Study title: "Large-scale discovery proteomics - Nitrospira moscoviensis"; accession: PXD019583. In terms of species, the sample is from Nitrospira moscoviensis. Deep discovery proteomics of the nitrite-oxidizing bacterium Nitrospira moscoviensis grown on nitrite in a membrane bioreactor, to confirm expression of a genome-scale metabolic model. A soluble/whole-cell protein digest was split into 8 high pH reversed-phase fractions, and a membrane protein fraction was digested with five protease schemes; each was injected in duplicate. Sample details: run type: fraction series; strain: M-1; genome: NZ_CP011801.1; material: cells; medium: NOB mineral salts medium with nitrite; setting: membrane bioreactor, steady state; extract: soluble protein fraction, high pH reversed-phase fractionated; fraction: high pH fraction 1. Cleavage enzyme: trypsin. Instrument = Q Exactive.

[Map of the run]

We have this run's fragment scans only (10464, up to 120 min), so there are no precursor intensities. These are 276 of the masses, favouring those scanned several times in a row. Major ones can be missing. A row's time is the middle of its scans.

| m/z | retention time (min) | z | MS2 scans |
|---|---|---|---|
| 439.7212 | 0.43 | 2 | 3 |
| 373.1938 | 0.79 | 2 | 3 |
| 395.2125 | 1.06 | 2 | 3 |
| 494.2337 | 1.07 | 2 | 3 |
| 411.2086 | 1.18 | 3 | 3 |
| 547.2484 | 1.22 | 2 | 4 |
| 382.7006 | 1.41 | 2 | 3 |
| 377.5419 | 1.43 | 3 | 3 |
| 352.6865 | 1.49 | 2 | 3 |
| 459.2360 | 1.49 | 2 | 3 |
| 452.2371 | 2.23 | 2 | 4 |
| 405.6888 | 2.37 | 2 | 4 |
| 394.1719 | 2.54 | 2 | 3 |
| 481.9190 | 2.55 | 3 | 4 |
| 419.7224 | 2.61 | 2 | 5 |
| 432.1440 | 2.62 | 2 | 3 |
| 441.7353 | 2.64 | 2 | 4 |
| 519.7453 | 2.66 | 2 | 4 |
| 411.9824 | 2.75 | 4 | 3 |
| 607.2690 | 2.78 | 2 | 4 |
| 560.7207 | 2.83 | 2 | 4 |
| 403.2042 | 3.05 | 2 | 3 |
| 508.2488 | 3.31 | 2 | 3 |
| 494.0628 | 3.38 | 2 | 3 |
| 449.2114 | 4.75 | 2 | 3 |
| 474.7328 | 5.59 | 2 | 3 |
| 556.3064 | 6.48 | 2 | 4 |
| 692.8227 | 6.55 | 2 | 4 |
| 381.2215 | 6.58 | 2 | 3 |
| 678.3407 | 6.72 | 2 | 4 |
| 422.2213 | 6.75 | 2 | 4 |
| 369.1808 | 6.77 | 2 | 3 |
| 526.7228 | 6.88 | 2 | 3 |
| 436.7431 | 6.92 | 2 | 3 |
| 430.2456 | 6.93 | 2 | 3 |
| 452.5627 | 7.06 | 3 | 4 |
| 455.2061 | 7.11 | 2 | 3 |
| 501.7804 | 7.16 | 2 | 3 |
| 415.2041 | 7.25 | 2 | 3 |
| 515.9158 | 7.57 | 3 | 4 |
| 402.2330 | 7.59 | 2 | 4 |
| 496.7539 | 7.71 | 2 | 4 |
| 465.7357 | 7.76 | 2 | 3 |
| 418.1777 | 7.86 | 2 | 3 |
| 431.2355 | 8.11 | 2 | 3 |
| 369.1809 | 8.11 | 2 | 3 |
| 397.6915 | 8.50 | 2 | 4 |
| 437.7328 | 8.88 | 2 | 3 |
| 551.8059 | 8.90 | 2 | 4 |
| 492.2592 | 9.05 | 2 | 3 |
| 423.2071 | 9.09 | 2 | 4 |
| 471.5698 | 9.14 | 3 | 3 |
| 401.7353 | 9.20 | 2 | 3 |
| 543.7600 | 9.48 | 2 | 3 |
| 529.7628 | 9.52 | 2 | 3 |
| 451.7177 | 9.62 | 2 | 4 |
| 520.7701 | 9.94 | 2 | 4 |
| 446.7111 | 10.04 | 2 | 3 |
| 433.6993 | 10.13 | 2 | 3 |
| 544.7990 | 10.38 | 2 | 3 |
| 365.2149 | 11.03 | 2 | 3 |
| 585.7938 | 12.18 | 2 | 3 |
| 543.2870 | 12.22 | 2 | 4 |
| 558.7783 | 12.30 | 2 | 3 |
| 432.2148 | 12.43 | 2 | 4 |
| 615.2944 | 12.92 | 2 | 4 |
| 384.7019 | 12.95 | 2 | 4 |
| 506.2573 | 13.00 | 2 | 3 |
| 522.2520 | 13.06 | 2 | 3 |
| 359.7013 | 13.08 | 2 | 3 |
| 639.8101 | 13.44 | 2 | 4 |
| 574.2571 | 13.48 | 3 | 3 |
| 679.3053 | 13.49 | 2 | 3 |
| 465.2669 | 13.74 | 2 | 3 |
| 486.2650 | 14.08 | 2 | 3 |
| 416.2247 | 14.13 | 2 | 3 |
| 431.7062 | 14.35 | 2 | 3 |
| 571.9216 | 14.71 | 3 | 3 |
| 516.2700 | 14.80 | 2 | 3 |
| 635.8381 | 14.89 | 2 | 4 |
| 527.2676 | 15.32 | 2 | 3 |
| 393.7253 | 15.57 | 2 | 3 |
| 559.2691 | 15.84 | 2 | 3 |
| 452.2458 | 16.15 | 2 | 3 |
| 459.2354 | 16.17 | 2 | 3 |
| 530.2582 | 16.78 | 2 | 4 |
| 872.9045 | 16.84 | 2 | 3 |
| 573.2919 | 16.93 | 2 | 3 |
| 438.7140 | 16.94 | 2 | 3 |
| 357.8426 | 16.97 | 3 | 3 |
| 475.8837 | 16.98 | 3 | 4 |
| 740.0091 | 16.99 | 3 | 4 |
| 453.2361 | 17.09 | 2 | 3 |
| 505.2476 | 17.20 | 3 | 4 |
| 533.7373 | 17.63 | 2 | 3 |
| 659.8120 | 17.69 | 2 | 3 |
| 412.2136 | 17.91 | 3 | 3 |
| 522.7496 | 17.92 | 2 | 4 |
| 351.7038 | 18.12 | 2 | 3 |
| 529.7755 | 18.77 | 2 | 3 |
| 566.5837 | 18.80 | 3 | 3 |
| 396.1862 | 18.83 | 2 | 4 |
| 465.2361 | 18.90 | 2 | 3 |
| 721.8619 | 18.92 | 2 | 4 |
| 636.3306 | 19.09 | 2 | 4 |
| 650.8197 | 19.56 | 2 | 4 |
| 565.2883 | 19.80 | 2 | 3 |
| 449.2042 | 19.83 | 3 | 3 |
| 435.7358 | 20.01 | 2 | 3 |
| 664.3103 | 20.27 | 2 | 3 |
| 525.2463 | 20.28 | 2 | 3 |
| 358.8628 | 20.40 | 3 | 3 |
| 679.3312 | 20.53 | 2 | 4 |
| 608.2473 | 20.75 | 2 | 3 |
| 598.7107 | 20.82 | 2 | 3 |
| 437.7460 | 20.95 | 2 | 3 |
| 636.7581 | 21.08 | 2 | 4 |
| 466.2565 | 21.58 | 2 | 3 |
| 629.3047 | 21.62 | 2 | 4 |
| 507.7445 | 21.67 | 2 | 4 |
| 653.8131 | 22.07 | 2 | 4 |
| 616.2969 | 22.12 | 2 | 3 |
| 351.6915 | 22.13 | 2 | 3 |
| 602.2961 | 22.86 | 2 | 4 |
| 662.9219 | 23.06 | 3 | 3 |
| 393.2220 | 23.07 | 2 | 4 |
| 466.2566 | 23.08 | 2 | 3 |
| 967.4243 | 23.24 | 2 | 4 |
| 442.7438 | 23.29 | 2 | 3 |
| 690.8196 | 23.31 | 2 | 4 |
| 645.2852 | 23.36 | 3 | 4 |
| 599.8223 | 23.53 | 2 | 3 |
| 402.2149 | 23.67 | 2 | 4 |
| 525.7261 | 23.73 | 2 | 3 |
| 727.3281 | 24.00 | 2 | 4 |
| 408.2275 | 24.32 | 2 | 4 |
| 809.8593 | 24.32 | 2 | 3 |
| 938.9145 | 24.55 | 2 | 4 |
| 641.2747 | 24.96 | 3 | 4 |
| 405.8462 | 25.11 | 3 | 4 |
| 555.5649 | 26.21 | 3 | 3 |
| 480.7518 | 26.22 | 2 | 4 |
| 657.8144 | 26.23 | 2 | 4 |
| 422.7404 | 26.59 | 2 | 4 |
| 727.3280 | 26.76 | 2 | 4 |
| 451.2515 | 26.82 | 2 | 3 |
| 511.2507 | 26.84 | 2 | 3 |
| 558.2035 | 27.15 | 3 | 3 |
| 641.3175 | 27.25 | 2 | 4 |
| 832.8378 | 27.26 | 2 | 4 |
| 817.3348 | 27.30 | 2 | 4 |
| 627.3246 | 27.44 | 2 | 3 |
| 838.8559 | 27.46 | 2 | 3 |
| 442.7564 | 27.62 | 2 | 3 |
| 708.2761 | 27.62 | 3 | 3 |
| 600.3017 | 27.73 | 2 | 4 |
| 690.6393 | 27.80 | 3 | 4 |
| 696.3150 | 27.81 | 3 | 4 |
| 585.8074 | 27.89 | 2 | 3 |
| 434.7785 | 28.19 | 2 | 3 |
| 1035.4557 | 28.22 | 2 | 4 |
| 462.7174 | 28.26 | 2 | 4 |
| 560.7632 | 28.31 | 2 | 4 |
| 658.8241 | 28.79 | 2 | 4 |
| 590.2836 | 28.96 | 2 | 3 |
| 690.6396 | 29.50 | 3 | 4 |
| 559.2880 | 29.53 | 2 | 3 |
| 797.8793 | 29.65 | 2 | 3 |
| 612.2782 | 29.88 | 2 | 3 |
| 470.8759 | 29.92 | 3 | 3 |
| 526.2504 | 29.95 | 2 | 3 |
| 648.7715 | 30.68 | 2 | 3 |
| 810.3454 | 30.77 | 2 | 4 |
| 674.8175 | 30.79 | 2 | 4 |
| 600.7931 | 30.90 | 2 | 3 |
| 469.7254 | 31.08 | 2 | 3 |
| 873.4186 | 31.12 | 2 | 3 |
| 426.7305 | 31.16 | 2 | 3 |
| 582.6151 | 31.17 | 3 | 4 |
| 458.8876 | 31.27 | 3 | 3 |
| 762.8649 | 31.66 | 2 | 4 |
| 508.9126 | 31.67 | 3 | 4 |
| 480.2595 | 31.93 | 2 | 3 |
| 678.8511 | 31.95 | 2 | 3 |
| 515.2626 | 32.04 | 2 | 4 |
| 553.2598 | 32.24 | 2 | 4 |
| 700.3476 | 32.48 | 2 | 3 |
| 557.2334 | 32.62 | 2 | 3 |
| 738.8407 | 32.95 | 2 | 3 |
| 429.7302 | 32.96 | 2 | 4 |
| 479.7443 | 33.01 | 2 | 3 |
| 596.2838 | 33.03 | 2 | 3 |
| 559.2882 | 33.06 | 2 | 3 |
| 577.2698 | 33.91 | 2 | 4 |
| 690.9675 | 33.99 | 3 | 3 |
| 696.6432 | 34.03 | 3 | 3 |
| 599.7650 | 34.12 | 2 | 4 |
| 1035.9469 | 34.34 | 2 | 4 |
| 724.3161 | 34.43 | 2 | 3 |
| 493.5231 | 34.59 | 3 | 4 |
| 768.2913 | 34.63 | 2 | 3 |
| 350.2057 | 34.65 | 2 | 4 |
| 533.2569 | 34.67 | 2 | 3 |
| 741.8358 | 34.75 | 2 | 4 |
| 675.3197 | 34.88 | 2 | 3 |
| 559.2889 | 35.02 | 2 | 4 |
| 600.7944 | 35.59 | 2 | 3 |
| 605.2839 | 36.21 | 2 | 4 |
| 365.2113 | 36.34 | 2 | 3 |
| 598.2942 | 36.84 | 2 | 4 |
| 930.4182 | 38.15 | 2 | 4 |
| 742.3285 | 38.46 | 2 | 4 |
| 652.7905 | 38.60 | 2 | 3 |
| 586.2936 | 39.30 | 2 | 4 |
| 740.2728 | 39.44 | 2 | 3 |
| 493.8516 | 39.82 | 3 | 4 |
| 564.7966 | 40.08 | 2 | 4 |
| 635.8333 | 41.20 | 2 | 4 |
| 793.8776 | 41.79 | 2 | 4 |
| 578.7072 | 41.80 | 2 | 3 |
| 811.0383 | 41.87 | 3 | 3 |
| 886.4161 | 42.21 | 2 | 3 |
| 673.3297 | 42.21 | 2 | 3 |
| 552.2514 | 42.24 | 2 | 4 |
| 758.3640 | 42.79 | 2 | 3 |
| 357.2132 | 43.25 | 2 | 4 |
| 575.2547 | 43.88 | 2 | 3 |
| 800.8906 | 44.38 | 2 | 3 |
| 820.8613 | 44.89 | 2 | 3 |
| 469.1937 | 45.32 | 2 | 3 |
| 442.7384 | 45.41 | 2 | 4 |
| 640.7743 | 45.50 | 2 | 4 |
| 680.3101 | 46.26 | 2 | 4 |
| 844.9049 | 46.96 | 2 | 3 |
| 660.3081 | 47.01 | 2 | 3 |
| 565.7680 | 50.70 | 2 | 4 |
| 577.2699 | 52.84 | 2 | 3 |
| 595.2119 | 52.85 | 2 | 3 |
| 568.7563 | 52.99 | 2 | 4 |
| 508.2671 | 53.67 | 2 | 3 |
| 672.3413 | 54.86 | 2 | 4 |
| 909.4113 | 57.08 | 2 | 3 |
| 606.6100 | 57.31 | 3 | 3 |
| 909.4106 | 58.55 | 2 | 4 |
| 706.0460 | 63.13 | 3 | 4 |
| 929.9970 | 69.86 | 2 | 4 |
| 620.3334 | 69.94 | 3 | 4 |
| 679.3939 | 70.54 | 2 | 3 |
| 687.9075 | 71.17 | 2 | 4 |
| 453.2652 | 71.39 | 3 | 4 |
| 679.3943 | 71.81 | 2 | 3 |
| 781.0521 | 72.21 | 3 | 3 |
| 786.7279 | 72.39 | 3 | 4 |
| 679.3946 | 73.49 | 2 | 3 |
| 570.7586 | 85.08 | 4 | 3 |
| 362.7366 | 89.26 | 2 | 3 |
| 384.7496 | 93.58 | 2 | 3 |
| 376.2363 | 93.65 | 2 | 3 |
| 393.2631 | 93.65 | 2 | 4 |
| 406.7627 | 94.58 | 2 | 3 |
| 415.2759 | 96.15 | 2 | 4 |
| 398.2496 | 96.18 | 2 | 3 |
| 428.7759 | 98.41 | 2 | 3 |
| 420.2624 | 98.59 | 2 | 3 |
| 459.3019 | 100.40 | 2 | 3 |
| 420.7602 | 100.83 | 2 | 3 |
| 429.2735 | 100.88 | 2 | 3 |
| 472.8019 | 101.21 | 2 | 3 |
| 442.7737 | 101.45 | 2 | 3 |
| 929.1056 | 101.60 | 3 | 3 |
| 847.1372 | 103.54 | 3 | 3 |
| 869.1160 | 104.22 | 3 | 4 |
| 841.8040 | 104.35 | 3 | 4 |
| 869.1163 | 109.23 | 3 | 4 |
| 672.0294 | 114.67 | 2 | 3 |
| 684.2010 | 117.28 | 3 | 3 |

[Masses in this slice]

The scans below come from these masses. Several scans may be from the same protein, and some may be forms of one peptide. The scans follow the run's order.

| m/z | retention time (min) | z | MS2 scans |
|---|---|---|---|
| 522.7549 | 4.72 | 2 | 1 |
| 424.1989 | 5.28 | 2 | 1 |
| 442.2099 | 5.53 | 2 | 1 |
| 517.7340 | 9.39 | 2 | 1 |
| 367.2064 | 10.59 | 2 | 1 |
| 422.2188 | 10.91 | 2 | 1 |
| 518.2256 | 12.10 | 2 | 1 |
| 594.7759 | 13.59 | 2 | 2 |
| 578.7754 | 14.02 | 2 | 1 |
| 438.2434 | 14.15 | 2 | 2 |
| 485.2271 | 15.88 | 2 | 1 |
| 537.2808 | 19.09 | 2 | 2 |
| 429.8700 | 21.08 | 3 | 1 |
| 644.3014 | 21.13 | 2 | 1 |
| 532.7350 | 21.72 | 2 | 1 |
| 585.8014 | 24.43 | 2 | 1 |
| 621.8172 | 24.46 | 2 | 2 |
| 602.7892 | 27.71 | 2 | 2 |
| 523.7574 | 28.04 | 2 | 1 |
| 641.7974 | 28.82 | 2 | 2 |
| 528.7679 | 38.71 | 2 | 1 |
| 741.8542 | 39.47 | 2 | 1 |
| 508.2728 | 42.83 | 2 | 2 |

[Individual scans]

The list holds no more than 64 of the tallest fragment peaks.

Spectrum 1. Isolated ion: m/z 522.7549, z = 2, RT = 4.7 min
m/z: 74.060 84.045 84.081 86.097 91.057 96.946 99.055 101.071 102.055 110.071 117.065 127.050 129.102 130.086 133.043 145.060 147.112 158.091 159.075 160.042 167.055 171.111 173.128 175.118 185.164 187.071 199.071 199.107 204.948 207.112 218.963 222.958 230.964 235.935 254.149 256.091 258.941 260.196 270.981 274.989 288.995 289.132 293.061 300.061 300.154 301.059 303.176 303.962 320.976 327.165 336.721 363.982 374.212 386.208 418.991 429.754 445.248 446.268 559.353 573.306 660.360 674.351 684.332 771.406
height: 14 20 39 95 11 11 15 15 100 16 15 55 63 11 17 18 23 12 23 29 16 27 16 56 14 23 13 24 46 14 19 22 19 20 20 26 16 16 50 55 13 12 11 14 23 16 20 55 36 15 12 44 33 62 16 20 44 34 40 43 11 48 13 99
Ions assigned: {"Imm-E": 102.06, "y7": 771.41, "y7^2": 386.21, "y1": 175.12, "b2-H2O": 127.05, "y6": 674.35, "y4": 445.25, "y5": 573.31, "y3": 374.21, "b3-H2O": 256.09, "y2": 303.18, "Imm-E-H2O": 84.05, "b2": 145.06, "internal PTQ": 327.17, "a2": 117.07, "Imm-Q": 101.07, "Imm-T": 74.06, "y1-NH3": 158.09}
Candidate: GSEPTQAAQR, 99%
From: Penicillin-binding protein 1A (mrcA, A0A0K2GID9)

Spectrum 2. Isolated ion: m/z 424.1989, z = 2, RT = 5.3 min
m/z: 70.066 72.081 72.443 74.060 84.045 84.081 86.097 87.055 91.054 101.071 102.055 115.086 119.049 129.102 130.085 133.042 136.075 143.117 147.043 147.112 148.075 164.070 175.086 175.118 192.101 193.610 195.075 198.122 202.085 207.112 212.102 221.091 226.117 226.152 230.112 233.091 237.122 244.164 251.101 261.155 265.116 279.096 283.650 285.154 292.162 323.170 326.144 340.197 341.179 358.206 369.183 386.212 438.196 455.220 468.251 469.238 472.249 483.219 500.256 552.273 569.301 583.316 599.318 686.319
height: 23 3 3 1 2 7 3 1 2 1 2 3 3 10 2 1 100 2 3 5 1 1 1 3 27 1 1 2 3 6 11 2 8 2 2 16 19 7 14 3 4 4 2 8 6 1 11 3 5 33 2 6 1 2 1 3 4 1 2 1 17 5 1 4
Ions assigned: {"Imm-Y": 136.08, "y3": 358.21, "Imm-P": 70.07, "y5": 569.30, "a2": 251.10, "internal PN": 212.10, "internal PNN": 326.14, "y1-H2O": 129.10, "y5^2": 285.15, "y2": 244.16, "Imm-K-NH3": 84.08, "y1": 147.11, "y3-NH3": 341.18, "b2": 279.10, "y4": 472.25, "y3-H2O": 340.20, "y1-NH3": 130.09, "y4-NH3": 455.22, "y2-H2O": 226.15, "y5-NH3": 552.27, "Imm-N": 87.06}
Candidate: YDPNNPK, 99%
From: Transketolase (Tktl, A0A0K2GG43)

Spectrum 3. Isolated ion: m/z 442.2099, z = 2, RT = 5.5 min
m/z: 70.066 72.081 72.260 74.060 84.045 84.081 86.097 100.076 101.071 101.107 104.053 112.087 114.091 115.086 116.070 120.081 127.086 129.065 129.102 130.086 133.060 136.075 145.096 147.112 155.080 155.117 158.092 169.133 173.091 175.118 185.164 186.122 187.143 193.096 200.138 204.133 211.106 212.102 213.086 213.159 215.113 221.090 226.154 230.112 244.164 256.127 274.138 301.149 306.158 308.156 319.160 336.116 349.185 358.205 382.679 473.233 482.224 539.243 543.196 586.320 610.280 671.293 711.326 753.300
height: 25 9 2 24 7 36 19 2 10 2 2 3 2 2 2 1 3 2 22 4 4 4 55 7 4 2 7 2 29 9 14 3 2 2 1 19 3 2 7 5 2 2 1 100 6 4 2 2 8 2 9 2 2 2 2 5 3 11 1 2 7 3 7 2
Ions assigned: {"internal TAG": 230.11, "a2": 145.10, "Imm-K-NH3": 84.08, "b2": 173.09, "a1": 74.06, "y1-H2O": 129.10, "y2": 204.13, "y5": 539.24, "y3": 319.16, "y6": 610.28, "y7": 711.33, "y1": 147.11, "y1-NH3": 130.09, "b3-H2O": 256.13, "Imm-Y": 136.08, "b2-H2O": 155.08, "y4": 482.22, "y2-H2O": 186.12, "Imm-K": 101.11, "y8-H2O^2": 382.68, "internal TAG-H2O": 212.10, "y3-H2O": 301.15, "b3": 274.14, "internal GYD": 336.12}
Candidate: TATAGYDGK, 99%
From: N5-carboxyaminoimidazole ribonucleotide synthase (purK, A0A0K2GJ53)

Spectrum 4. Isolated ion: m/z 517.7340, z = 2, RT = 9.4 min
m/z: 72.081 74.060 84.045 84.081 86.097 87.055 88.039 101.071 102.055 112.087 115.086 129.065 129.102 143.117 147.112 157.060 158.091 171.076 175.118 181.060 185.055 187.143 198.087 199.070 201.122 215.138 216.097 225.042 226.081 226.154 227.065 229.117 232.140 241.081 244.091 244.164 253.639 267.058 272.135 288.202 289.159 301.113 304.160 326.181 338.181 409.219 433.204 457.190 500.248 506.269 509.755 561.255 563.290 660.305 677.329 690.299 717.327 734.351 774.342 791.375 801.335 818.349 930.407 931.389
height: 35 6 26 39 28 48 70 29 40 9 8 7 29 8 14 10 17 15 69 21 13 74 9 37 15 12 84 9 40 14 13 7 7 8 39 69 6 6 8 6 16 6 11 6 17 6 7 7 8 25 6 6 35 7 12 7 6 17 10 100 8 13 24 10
Ions assigned: {"y8": 791.38, "a2": 216.10, "y1": 175.12, "a1": 87.06, "Imm-E": 102.06, "b2-H2O": 226.08, "b2": 244.09, "y5": 563.29, "Imm-E-H2O": 84.05, "y4": 506.27, "y7": 734.35, "y2": 338.18, "y1-NH3": 158.09, "b2-NH3": 227.07, "y6": 677.33, "y8-NH3": 774.34, "Imm-R-NH3": 112.09, "y6-NH3": 660.31, "y7-NH3": 717.33, "b3": 301.11, "y3": 409.22}
Candidate: NEGGNGPAYR, 99%
From: Uncharacterized protein (NITMOv2_4282, A0A0K2GIG8)

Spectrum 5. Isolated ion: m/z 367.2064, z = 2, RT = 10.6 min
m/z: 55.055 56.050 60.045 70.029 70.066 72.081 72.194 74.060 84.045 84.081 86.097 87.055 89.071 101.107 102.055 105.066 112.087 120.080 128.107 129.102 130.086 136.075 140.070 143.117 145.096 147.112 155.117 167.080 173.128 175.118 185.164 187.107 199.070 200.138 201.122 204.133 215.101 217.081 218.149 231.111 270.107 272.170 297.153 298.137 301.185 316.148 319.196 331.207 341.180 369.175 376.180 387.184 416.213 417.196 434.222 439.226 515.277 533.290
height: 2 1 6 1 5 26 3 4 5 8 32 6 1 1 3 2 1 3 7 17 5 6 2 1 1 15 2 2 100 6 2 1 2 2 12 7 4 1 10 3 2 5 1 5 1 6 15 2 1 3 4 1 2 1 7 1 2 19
Ions assigned: {"a2": 173.13, "Imm-L/I": 86.10, "Imm-V": 72.08, "y5": 533.29, "y1-H2O": 129.10, "y1": 147.11, "y3": 319.20, "b2": 201.12, "y2": 218.15, "Imm-K-NH3": 84.08, "y4": 434.22, "internal VDT": 316.15, "a1": 60.05, "y1-NH3": 130.09, "internal VDT-H2O": 298.14, "internal VD": 215.10, "Imm-T": 74.06, "y5-H2O": 515.28, "y2-H2O": 200.14, "internal DT-H2O": 199.07, "y4-H2O": 416.21, "y3-H2O": 301.19, "internal VDTA": 387.18, "internal VD-CO": 187.11, "internal DT": 217.08, "y4-NH3": 417.20, "Imm-K": 101.11}
Candidate: SIVDTAK, 98%
From: Transketolase (Tktl, A0A0K2GG43)

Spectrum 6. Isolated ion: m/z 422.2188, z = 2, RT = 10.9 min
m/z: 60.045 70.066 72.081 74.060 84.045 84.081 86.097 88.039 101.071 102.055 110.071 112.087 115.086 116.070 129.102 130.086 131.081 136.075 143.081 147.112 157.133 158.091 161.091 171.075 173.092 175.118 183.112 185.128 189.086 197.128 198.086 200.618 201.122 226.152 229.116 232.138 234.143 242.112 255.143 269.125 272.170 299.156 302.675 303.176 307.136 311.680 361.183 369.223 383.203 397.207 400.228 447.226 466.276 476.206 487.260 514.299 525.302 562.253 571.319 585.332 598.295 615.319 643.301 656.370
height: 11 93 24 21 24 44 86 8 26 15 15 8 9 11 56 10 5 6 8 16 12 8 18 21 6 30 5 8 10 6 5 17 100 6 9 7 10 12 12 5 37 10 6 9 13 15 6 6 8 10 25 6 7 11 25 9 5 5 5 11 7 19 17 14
Ions assigned: {"a2": 201.12, "Imm-P": 70.07, "Imm-L/I": 86.10, "y1": 175.12, "Imm-Q": 101.07, "y5": 487.26, "y4": 400.23, "Imm-Q-NH3": 84.05, "y6": 615.32, "y4^2": 200.62, "internal SPG": 242.11, "Imm-S": 60.05, "y6-H2O^2": 299.16, "b2": 229.12, "y3": 303.18, "a1": 88.04, "y1-NH3": 158.09, "Imm-R-NH3": 112.09, "y4-NH3": 383.20}
Candidate: DIQSPGAR, 90%
From: 3-isopropylmalate dehydrogenase (leuB, A0A0K2G8M7)

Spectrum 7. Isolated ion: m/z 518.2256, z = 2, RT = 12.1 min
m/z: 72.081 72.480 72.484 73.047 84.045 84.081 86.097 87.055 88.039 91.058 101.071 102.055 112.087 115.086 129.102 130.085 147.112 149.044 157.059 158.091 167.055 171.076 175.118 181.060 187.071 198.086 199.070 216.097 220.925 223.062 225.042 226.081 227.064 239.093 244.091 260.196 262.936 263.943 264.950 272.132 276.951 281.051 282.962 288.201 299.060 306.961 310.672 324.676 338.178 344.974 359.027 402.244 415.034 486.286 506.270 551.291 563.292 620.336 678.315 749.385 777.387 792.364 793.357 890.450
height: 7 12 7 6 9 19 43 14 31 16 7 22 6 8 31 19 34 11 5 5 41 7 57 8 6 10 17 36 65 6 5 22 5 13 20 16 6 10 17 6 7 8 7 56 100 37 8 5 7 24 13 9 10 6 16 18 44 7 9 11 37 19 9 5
Against scan 4, the neutral mass is about 0.98 Da heavier. Shared peaks include scan 4's b2, y1, y2, y4 and y5. Shifted by that mass: that scan's y6 to 678.32, y8 to 792.36.
Ions assigned: {"y1": 175.12, "y5": 563.29, "a2": 216.10, "b2-H2O": 226.08, "Imm-E": 102.06, "b2": 244.09, "y8": 792.36, "y4": 506.27, "a1": 87.06, "Imm-E-H2O": 84.05, "y6": 678.32, "y2": 338.18, "Imm-R-NH3": 112.09, "b2-NH3": 227.06, "y1-NH3": 158.09}
Candidate: NEGGN(+0.98)GPAYR, 99%
From: Uncharacterized protein (NITMOv2_4282, A0A0K2GIG8)

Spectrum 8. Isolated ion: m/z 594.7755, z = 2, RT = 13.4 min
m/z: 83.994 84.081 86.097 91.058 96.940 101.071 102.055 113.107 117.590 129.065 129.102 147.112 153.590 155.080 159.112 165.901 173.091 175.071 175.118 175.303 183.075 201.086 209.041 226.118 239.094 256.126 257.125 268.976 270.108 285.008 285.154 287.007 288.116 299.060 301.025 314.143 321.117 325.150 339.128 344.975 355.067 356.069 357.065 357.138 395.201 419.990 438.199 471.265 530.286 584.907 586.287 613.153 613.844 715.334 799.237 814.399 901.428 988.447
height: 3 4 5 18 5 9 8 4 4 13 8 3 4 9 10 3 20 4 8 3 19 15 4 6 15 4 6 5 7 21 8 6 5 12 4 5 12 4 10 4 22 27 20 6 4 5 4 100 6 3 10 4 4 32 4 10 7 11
Ions assigned: {"y4": 471.27, "y6": 715.33, "a2": 173.09, "b2-H2O": 183.08, "b2": 201.09, "y9": 988.45, "y7": 814.40, "y5": 586.29, "Imm-Q": 101.07, "y1": 175.12, "a1": 102.06, "y8": 901.43, "b3-H2O": 270.11, "internal PQ": 226.12, "b4-H2O": 357.14, "b3": 288.12, "internal SS": 175.07}
Candidate: EASSVEDPQAR, 99%
From: Three-Cys-motif partner protein TcmP (NITMOv2_3048, A0A0K2GFT0)

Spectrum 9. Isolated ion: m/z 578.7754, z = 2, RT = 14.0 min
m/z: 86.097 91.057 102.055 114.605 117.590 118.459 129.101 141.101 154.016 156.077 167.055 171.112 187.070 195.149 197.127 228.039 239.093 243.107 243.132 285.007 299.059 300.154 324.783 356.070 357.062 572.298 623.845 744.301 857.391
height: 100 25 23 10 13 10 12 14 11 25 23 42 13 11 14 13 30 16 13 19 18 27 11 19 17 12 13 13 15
Ions assigned: {"Imm-L/I": 86.10, "b2": 171.11, "b3": 300.15, "y1": 156.08, "Imm-E": 102.06, "y2": 243.11, "y7": 857.39}
Candidate: LGEIEEDKSH, 90%
From: Transcriptional regulatory protein ZraR (zraR, A0A0K2GHG5)

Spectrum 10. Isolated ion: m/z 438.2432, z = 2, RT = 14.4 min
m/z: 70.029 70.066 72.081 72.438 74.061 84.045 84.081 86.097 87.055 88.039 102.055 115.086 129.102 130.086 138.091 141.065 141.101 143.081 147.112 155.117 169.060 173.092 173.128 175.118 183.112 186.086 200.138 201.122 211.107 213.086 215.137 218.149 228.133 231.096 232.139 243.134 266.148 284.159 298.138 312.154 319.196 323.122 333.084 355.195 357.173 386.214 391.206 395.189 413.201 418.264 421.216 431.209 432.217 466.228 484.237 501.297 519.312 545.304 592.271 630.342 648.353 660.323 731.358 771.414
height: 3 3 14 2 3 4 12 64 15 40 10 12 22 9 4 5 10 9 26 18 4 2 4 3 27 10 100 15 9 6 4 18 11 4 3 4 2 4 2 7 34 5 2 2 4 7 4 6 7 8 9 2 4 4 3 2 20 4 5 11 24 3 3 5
Ions assigned: {"a2": 200.14, "Imm-L/I": 86.10, "y3": 319.20, "y1": 147.11, "y6": 648.35, "y1-H2O": 129.10, "y5": 519.31, "y2": 218.15, "y2-NH3": 201.12, "a1": 87.06, "Imm-V": 72.08, "Imm-K-NH3": 84.08, "y6-H2O": 630.34, "b2": 228.13, "Imm-E": 102.06, "y1-NH3": 130.09, "b2-NH3": 211.11, "y4": 418.26, "internal ET-H2O": 213.09, "internal ET": 231.10, "internal LE": 243.13, "internal LE-CO": 215.14, "b3": 357.17, "Imm-E-H2O": 84.05, "Imm-T": 74.06, "internal TA": 173.09, "y5-H2O": 501.30, "internal ETVT": 431.21}
Candidate: NLETVTAK, 99%
From: Putative N-carbamoyl-D-amino acid hydrolase (NITMOv2_3595, A0A0K2GHA1)

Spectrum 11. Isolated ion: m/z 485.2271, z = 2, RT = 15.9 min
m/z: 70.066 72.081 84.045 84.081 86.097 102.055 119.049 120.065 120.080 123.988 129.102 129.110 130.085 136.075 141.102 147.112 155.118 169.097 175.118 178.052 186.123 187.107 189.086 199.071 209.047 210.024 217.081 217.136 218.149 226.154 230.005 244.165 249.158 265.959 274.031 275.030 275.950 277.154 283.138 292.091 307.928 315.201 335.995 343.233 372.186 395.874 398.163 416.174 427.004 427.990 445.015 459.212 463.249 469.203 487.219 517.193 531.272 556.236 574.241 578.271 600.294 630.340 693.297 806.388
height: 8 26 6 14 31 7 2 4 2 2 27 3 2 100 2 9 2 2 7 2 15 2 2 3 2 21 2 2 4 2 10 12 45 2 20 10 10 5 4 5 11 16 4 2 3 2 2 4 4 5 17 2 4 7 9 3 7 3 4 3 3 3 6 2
Ions assigned: {"Imm-Y": 136.08, "a2": 249.16, "Imm-L/I": 86.10, "Imm-K-NH3": 84.08, "y1-H2O": 102.06, "y7": 693.30, "b2": 277.15, "y5": 463.25, "internal DDGK": 416.17, "y1": 120.07, "y6": 578.27, "internal DGKA": 372.19, "y2-H2O": 189.09, "y8": 806.39}
Candidate: YLDDGKAST, 80%
From: IrrE N-terminal-like domain-containing protein (NITMOv2_4414, A0A0K2GIU4), if the peptide is right

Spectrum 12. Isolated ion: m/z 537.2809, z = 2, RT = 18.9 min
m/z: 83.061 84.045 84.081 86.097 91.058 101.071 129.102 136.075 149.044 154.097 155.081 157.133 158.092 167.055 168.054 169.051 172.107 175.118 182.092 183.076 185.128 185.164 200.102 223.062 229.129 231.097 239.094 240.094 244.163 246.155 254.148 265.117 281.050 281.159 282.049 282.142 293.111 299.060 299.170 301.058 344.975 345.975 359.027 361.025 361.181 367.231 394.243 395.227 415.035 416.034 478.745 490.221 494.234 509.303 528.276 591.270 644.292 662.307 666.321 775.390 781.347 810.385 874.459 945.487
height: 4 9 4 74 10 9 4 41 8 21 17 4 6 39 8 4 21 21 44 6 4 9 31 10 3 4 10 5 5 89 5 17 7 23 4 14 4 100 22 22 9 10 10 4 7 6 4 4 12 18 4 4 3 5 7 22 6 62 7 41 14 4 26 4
Ions assigned: {"y2": 246.16, "Imm-L/I": 86.10, "y6": 662.31, "b2-H2O": 182.09, "y7": 775.39, "b2": 200.10, "y8": 874.46, "b3-H2O": 281.16, "b3": 299.17, "y5": 591.27, "y1": 175.12, "a2": 172.11, "b3-NH3": 282.14, "a1": 101.07, "Imm-E-H2O": 84.05, "y3": 361.18, "precursor-H2O^2": 528.28, "b2-NH3": 183.08, "y6-H2O": 644.29, "y1-NH3": 158.09, "b4-H2O": 394.24, "b4-NH3": 395.23, "internal IA": 185.13, "internal IA-CO": 157.13, "internal TE": 231.10, "y9": 945.49, "y4": 490.22, "y2-NH3": 229.13}
Candidate: QAVIATEDAR, 99%
From: Penicillin-binding protein 1A (mrcA, A0A0K2GID9)

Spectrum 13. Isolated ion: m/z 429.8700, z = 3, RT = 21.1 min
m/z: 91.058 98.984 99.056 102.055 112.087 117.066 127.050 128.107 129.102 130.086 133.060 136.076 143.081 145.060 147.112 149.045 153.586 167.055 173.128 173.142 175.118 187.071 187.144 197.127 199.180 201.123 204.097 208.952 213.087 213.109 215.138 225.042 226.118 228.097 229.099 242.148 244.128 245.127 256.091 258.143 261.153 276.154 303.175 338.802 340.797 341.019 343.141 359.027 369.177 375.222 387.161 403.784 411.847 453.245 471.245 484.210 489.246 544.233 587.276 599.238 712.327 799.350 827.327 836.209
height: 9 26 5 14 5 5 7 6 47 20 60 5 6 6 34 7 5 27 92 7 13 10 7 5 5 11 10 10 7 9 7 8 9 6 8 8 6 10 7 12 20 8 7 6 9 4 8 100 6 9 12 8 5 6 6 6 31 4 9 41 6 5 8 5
Ions assigned: {"a2": 173.13, "y1-H2O": 129.10, "y1": 147.11, "y4": 489.25, "y1-NH3": 130.09, "y2": 261.15, "internal DRD": 387.16, "b2": 201.12, "y4^2": 245.13, "b5": 587.28, "internal PMN": 343.14, "y2-NH3": 244.13, "internal DRDP": 484.21, "Imm-R-NH3": 112.09, "b7": 799.35}
Candidate: SIDRDPDPMNK, 99%
From: Outer membrane lipoprotein BamD-like domain-containing protein (NITMOv2_0710, A0A0K2G847)

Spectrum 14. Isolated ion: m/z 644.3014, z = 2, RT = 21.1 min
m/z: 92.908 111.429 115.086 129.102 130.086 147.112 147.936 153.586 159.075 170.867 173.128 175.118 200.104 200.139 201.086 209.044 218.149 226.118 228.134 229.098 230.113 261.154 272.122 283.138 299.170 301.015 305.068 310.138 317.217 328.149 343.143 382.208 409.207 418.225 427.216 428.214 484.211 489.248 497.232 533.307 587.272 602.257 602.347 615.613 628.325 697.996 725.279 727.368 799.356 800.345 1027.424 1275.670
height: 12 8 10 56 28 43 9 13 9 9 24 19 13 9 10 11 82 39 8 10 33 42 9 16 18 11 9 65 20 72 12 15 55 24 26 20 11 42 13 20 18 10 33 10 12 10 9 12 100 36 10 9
Same neutral mass as scan 13, in a different charge state and at about the same time. Shared peaks include that scan's b5, b7, y1, y2 and y4.
Ions assigned: {"b7": 799.36, "internal PDP": 310.14, "y1-H2O": 129.10, "y1": 147.11, "y4": 489.25, "y2": 261.15, "y1-NH3": 130.09, "a2": 173.13, "b5": 587.27, "internal PMN": 343.14, "internal DRDP": 484.21}
Candidate: SIDRDPDPMNK, 90%
From: Outer membrane lipoprotein BamD-like domain-containing protein (NITMOv2_0710, A0A0K2G847)

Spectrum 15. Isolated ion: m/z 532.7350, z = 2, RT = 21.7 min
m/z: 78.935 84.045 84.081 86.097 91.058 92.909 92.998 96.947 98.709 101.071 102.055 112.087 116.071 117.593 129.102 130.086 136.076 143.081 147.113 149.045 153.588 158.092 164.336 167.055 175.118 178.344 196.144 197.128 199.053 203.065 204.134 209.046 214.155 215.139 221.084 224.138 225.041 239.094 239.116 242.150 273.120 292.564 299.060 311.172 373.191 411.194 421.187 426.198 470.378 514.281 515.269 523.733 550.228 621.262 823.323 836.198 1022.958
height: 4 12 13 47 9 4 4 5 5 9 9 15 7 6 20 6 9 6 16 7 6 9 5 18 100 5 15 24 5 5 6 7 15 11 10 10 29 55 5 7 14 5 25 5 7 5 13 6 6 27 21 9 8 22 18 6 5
Ions assigned: {"y1": 175.12, "Imm-L/I": 86.10, "y5": 621.26, "y7": 823.32, "Imm-R-NH3": 112.09, "a2": 214.16, "y2-NH3": 273.12, "y3": 421.19, "Imm-E-H2O": 84.05, "b2-H2O": 224.14, "a1": 101.07, "precursor-H2O^2": 523.73, "Imm-E": 102.06, "y1-NH3": 158.09, "y4": 550.23, "b2": 242.15, "b4-H2O": 426.20, "b3-H2O": 311.17}
Candidate: QLSDAEMDR, 99%
From: IrrE N-terminal-like domain-containing protein (NITMOv2_4414, A0A0K2GIU4)

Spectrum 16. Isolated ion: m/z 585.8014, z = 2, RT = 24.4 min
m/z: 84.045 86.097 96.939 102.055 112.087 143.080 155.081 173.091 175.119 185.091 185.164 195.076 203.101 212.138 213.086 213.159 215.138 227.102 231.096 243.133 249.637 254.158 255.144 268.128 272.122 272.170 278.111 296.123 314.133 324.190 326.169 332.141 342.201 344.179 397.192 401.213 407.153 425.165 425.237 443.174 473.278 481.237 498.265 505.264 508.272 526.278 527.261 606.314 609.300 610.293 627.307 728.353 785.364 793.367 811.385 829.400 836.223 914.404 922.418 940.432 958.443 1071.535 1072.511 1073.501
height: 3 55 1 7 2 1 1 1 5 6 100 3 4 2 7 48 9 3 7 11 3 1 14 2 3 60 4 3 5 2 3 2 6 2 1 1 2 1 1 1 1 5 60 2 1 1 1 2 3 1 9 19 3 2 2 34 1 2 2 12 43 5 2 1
Ions assigned: {"a2": 185.16, "y4": 498.27, "y2": 272.17, "Imm-L/I": 86.10, "b2": 213.16, "y8": 958.44, "y7": 829.40, "y6": 728.35, "y2-NH3": 255.14, "y8-H2O": 940.43, "internal LE": 243.13, "y5": 627.31, "internal LE-CO": 215.14, "internal ET-H2O": 213.09, "internal ET": 231.10, "Imm-E": 102.06, "b3": 342.20, "internal TT-H2O": 185.09, "y1": 175.12, "y9": 1071.54, "internal ETT-H2O": 314.13, "y4-NH3": 481.24, "internal TT": 203.10, "y5-H2O": 609.30, "internal EP": 227.10, "Imm-E-H2O": 84.05, "internal LET-H2O": 326.17, "y7-H2O": 811.39, "internal LET": 344.18, "Imm-R-NH3": 112.09, "internal ETT": 332.14, "b3-H2O": 324.19, "y9-H2O^2": 527.26, "y2-H2O": 254.16, "y3": 401.21, "b4-H2O": 425.24}
Candidate: VLETTEPEPR, 99%
From: Penicillin-binding protein 1A (mrcA, A0A0K2GID9)

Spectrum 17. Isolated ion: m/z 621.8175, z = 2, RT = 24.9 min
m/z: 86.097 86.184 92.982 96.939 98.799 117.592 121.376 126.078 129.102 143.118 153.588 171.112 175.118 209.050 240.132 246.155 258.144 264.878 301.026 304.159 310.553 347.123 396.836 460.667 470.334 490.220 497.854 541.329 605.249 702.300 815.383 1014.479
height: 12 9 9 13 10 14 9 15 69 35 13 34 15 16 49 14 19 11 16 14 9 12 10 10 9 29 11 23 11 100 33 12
Ions assigned: {"y6": 702.30, "internal EK-H2O": 240.13, "a2": 143.12, "b2": 171.11, "y7": 815.38, "y4": 490.22, "b5": 541.33, "internal EK": 258.14, "y1": 175.12, "y2": 304.16, "Imm-L/I": 86.10, "y5": 605.25}
Candidate: GIEKLPN(+0.98)GEER, 99%
From: 3-isopropylmalate dehydrogenase (leuB, A0A0K2G8M7)

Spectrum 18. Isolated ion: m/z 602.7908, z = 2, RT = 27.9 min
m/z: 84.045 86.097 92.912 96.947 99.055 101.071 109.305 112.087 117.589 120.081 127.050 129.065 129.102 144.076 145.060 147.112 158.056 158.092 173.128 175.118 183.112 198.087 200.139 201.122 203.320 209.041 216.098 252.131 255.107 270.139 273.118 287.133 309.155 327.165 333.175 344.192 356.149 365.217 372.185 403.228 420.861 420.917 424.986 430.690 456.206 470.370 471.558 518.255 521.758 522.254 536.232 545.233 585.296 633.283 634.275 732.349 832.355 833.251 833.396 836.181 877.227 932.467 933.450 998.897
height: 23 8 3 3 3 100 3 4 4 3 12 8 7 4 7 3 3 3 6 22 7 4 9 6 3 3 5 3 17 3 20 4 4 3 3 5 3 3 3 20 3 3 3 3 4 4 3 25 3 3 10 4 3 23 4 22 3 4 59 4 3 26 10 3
Ions assigned: {"Imm-Q": 101.07, "y7": 833.40, "y8": 932.47, "y4": 518.26, "Imm-E-H2O": 84.05, "y5": 633.28, "y1": 175.12, "y6": 732.35, "b3": 273.12, "y3": 403.23, "b3-H2O": 255.11, "b2-H2O": 127.05, "b2": 145.06, "internal VT-H2O": 183.11, "internal VT": 201.12, "internal VT-CO": 173.13, "a4": 344.19, "internal SQ": 216.10, "Imm-R-NH3": 112.09, "internal SQ-H2O": 198.09, "b5-NH3": 456.21, "y2-NH3": 287.13, "b4": 372.19, "y9-NH3^2": 522.25, "y1-NH3": 158.09, "y9-H2O^2": 521.76}
Candidate: GSQVTVDDVER, 99%
From: Three-Cys-motif partner protein TcmP (NITMOv2_3048, A0A0K2GFT0)

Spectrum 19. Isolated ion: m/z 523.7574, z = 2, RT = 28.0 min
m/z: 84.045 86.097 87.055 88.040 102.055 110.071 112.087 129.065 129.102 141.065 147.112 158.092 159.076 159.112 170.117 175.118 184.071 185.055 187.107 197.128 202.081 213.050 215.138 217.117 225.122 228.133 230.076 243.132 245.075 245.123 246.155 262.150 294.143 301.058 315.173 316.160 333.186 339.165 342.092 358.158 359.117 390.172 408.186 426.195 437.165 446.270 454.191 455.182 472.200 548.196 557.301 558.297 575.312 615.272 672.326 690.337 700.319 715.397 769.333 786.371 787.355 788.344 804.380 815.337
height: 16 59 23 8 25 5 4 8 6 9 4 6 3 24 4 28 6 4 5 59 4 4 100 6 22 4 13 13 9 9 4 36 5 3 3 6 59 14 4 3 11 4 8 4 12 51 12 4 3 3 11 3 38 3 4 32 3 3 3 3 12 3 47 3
Ions assigned: {"a2": 215.14, "y3": 333.19, "Imm-L/I": 86.10, "y4": 446.27, "y7": 804.38, "y5": 575.31, "y2": 262.15, "y6": 690.34, "y1": 175.12, "a1": 102.06, "Imm-N": 87.06, "b2-H2O": 225.12, "Imm-E-H2O": 84.05, "b3-H2O": 339.17, "internal ND": 230.08, "b2": 243.13, "y7-NH3": 787.36, "b4-H2O": 454.19, "internal NDE": 359.12, "y5-H2O": 557.30, "internal DE": 245.08, "y2-NH3": 245.12, "internal AS-H2O": 141.07, "Imm-D": 88.04, "y3-NH3": 316.16, "y1-NH3": 158.09, "y6-H2O": 672.33, "Imm-R-NH3": 112.09, "internal LN": 228.13, "internal ND-CO": 202.08, "internal DEL": 358.16, "b4": 472.20, "y7-H2O": 786.37, "internal AS": 159.08, "y3-H2O": 315.17}
Candidate: ELNDELASR, 99%
From: Putative periplasmic serine endoprotease DegP-like (NITMOv2_3472, A0A0K2GG75)

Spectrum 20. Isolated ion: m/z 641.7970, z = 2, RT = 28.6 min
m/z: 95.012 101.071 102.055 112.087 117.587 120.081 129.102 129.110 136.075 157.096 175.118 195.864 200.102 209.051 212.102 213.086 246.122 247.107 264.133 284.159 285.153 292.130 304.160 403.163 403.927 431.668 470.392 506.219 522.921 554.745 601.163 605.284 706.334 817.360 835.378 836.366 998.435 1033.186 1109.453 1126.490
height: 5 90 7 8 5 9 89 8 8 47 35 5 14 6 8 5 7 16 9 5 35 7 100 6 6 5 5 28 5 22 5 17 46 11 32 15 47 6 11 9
Ions assigned: {"y2": 304.16, "Imm-Q": 101.07, "a2": 129.10, "b2": 157.10, "y8": 998.44, "y6": 706.33, "b3": 285.15, "y1": 175.12, "y7": 835.38, "y4": 506.22, "y9-H2O^2": 554.75, "y5": 605.28, "y9-NH3": 1109.45, "y7-H2O": 817.36, "internal QY-CO": 264.13, "y9": 1126.49, "Imm-Y": 136.08, "Imm-R-NH3": 112.09, "internal QY": 292.13, "Imm-E": 102.06}
Candidate: GVQYETVSDER, 99%
From: Uncharacterized protein (NITMOv2_1708, A0A0K2GB04)

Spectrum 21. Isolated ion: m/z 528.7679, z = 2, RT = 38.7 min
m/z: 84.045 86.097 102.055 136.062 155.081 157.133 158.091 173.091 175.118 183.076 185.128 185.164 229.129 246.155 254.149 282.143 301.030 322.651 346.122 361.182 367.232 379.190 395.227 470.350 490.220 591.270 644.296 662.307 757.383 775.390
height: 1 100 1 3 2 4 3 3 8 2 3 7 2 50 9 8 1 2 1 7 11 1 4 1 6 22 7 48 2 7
Relative to scan 12, the neutral mass is about 17.03 Da lighter. Shared peaks include that scan's y1, y2, y3, y4, y5, y6 and y7. Moved by the same mass: scan 12's b2 to 183.08, b3 to 282.14.
Ions assigned: {"Imm-L/I": 86.10, "y2": 246.16, "y6": 662.31, "y5": 591.27, "a4": 367.23, "a3": 254.15, "y1": 175.12, "b3": 282.14, "y6-H2O": 644.30, "y7": 775.39, "y3": 361.18, "y4": 490.22, "b4": 395.23, "internal IA-CO": 157.13, "internal IA": 185.13, "y1-NH3": 158.09, "internal AT": 173.09, "y2-NH3": 229.13, "b2": 183.08, "y7-H2O": 757.38, "y6-H2O^2": 322.65, "a2": 155.08, "Imm-E": 102.06, "y7-H2O^2": 379.19, "a1": 84.05, "internal TED": 346.12}
Candidate: (-17.03)-QAVIATEDAR, 99%
From: Penicillin-binding protein 1A (mrcA, A0A0K2GID9)

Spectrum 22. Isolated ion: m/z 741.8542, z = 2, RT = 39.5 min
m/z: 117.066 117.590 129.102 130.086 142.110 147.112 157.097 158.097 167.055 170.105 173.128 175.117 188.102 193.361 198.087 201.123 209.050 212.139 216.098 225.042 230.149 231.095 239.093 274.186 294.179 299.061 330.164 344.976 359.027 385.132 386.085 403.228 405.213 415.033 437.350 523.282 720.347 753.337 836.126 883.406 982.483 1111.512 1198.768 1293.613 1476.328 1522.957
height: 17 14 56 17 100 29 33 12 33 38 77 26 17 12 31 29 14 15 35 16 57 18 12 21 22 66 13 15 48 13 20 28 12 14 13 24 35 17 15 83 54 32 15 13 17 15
Ions assigned: {"y7": 883.41, "a2": 129.10, "y8": 982.48, "y6": 720.35, "b2": 157.10, "y9": 1111.51, "y3": 403.23, "y1": 175.12, "y2": 274.19, "internal TEV": 330.16}
Candidate: GVNTEVYTTDEVR, 99%
From: 3-isopropylmalate dehydrogenase (leuB, A0A0K2G8M7)

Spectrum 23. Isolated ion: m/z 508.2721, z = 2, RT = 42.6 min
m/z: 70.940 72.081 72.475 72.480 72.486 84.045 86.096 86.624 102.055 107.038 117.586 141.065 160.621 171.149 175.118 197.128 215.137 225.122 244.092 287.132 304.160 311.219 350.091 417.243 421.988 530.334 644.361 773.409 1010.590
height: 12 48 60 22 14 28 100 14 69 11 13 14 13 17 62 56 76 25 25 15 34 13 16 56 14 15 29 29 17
Ions assigned: {"Imm-L/I": 86.10, "a2": 215.14, "a1": 102.06, "y1": 175.12, "y3": 417.24, "y2": 304.16, "y6": 773.41, "Imm-E-H2O": 84.05, "internal EN": 244.09, "b2-H2O": 225.12, "y2-NH3": 287.13}
Candidate: ELENIIER, 95%
From: Transcriptional regulatory protein ZraR (zraR, A0A0K2GHG5)

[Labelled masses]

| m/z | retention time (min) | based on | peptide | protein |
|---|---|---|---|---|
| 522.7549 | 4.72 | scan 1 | GSEPTQAAQR | mrcA |
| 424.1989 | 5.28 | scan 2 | YDPNNPK | Tktl |
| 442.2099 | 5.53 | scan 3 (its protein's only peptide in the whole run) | TATAGYDGK | purK (rests on one peptide) |
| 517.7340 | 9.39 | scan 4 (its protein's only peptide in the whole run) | NEGGNGPAYR | Uncharacterized protein (A0A0K2GIG8) (rests on one peptide) |
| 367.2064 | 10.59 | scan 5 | SIVDTAK | Tktl |
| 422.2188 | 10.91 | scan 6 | DIQSPGAR | leuB |
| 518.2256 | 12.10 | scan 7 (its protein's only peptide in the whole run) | NEGGN(+0.98)GPAYR | Uncharacterized protein (A0A0K2GIG8) (rests on one peptide) |
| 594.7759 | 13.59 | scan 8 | EASSVEDPQAR | Three-Cys-motif partner protein TcmP (A0A0K2GFT0) |
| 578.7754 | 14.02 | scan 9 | LGEIEEDKSH | zraR |
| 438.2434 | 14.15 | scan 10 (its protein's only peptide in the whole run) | NLETVTAK | Putative N-carbamoyl-D-amino acid hydrolase (A0A0K2GHA1) (rests on one peptide) |
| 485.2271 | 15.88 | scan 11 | YLDDGKAST (uncertain) | IrrE N-terminal-like domain-containing protein (A0A0K2GIU4), if the peptide is right |
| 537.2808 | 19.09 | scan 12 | QAVIATEDAR | mrcA |
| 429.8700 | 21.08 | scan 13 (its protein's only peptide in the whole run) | SIDRDPDPMNK | Outer membrane lipoprotein BamD-like domain-containing protein (A0A0K2G847) (rests on one peptide) |
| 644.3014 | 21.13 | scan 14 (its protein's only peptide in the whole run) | SIDRDPDPMNK | Outer membrane lipoprotein BamD-like domain-containing protein (A0A0K2G847) (rests on one peptide) |
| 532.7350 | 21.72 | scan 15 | QLSDAEMDR | IrrE N-terminal-like domain-containing protein (A0A0K2GIU4) |
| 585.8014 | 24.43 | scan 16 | VLETTEPEPR | mrcA |
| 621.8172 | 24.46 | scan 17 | GIEKLPN(+0.98)GEER | leuB |
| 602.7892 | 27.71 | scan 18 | GSQVTVDDVER | Three-Cys-motif partner protein TcmP (A0A0K2GFT0) |
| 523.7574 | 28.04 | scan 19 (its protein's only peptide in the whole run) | ELNDELASR | Putative periplasmic serine endoprotease DegP-like (A0A0K2GG75) (rests on one peptide) |
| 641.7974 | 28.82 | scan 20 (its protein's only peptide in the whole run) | GVQYETVSDER | Uncharacterized protein (A0A0K2GB04) (rests on one peptide) |
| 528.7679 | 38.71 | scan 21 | (-17.03)-QAVIATEDAR | mrcA |
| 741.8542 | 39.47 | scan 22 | GVNTEVYTTDEVR | leuB |
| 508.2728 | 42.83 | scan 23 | ELENIIER | zraR |

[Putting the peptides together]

- Scans 1, 12, 16 and 21: 3 peptides of Penicillin-binding protein 1A (mrcA, A0A0K2GID9). These scans cover residues 97-106, 621-630 and 767-776 of its 800 residues.
- Scans 2 and 5: 2 peptides of Transketolase (Tktl, A0A0K2GG43). These scans cover residues 57-63 and 611-617 of its 621 residues.
- Scans 6, 17 and 22: 3 peptides of 3-isopropylmalate dehydrogenase (leuB, A0A0K2G8M7). These scans cover residues 147-170 and 334-341 of its 357 residues.
- Scans 8 and 18: 2 peptides of Three-Cys-motif partner protein TcmP (NITMOv2_3048, A0A0K2GFT0). These scans cover residues 196-206 and 302-312 of its 364 residues.
- Scans 9 and 23: 2 peptides of Transcriptional regulatory protein ZraR (zraR, A0A0K2GHG5). These scans cover residues 367-374 and 450-459 of its 459 residues.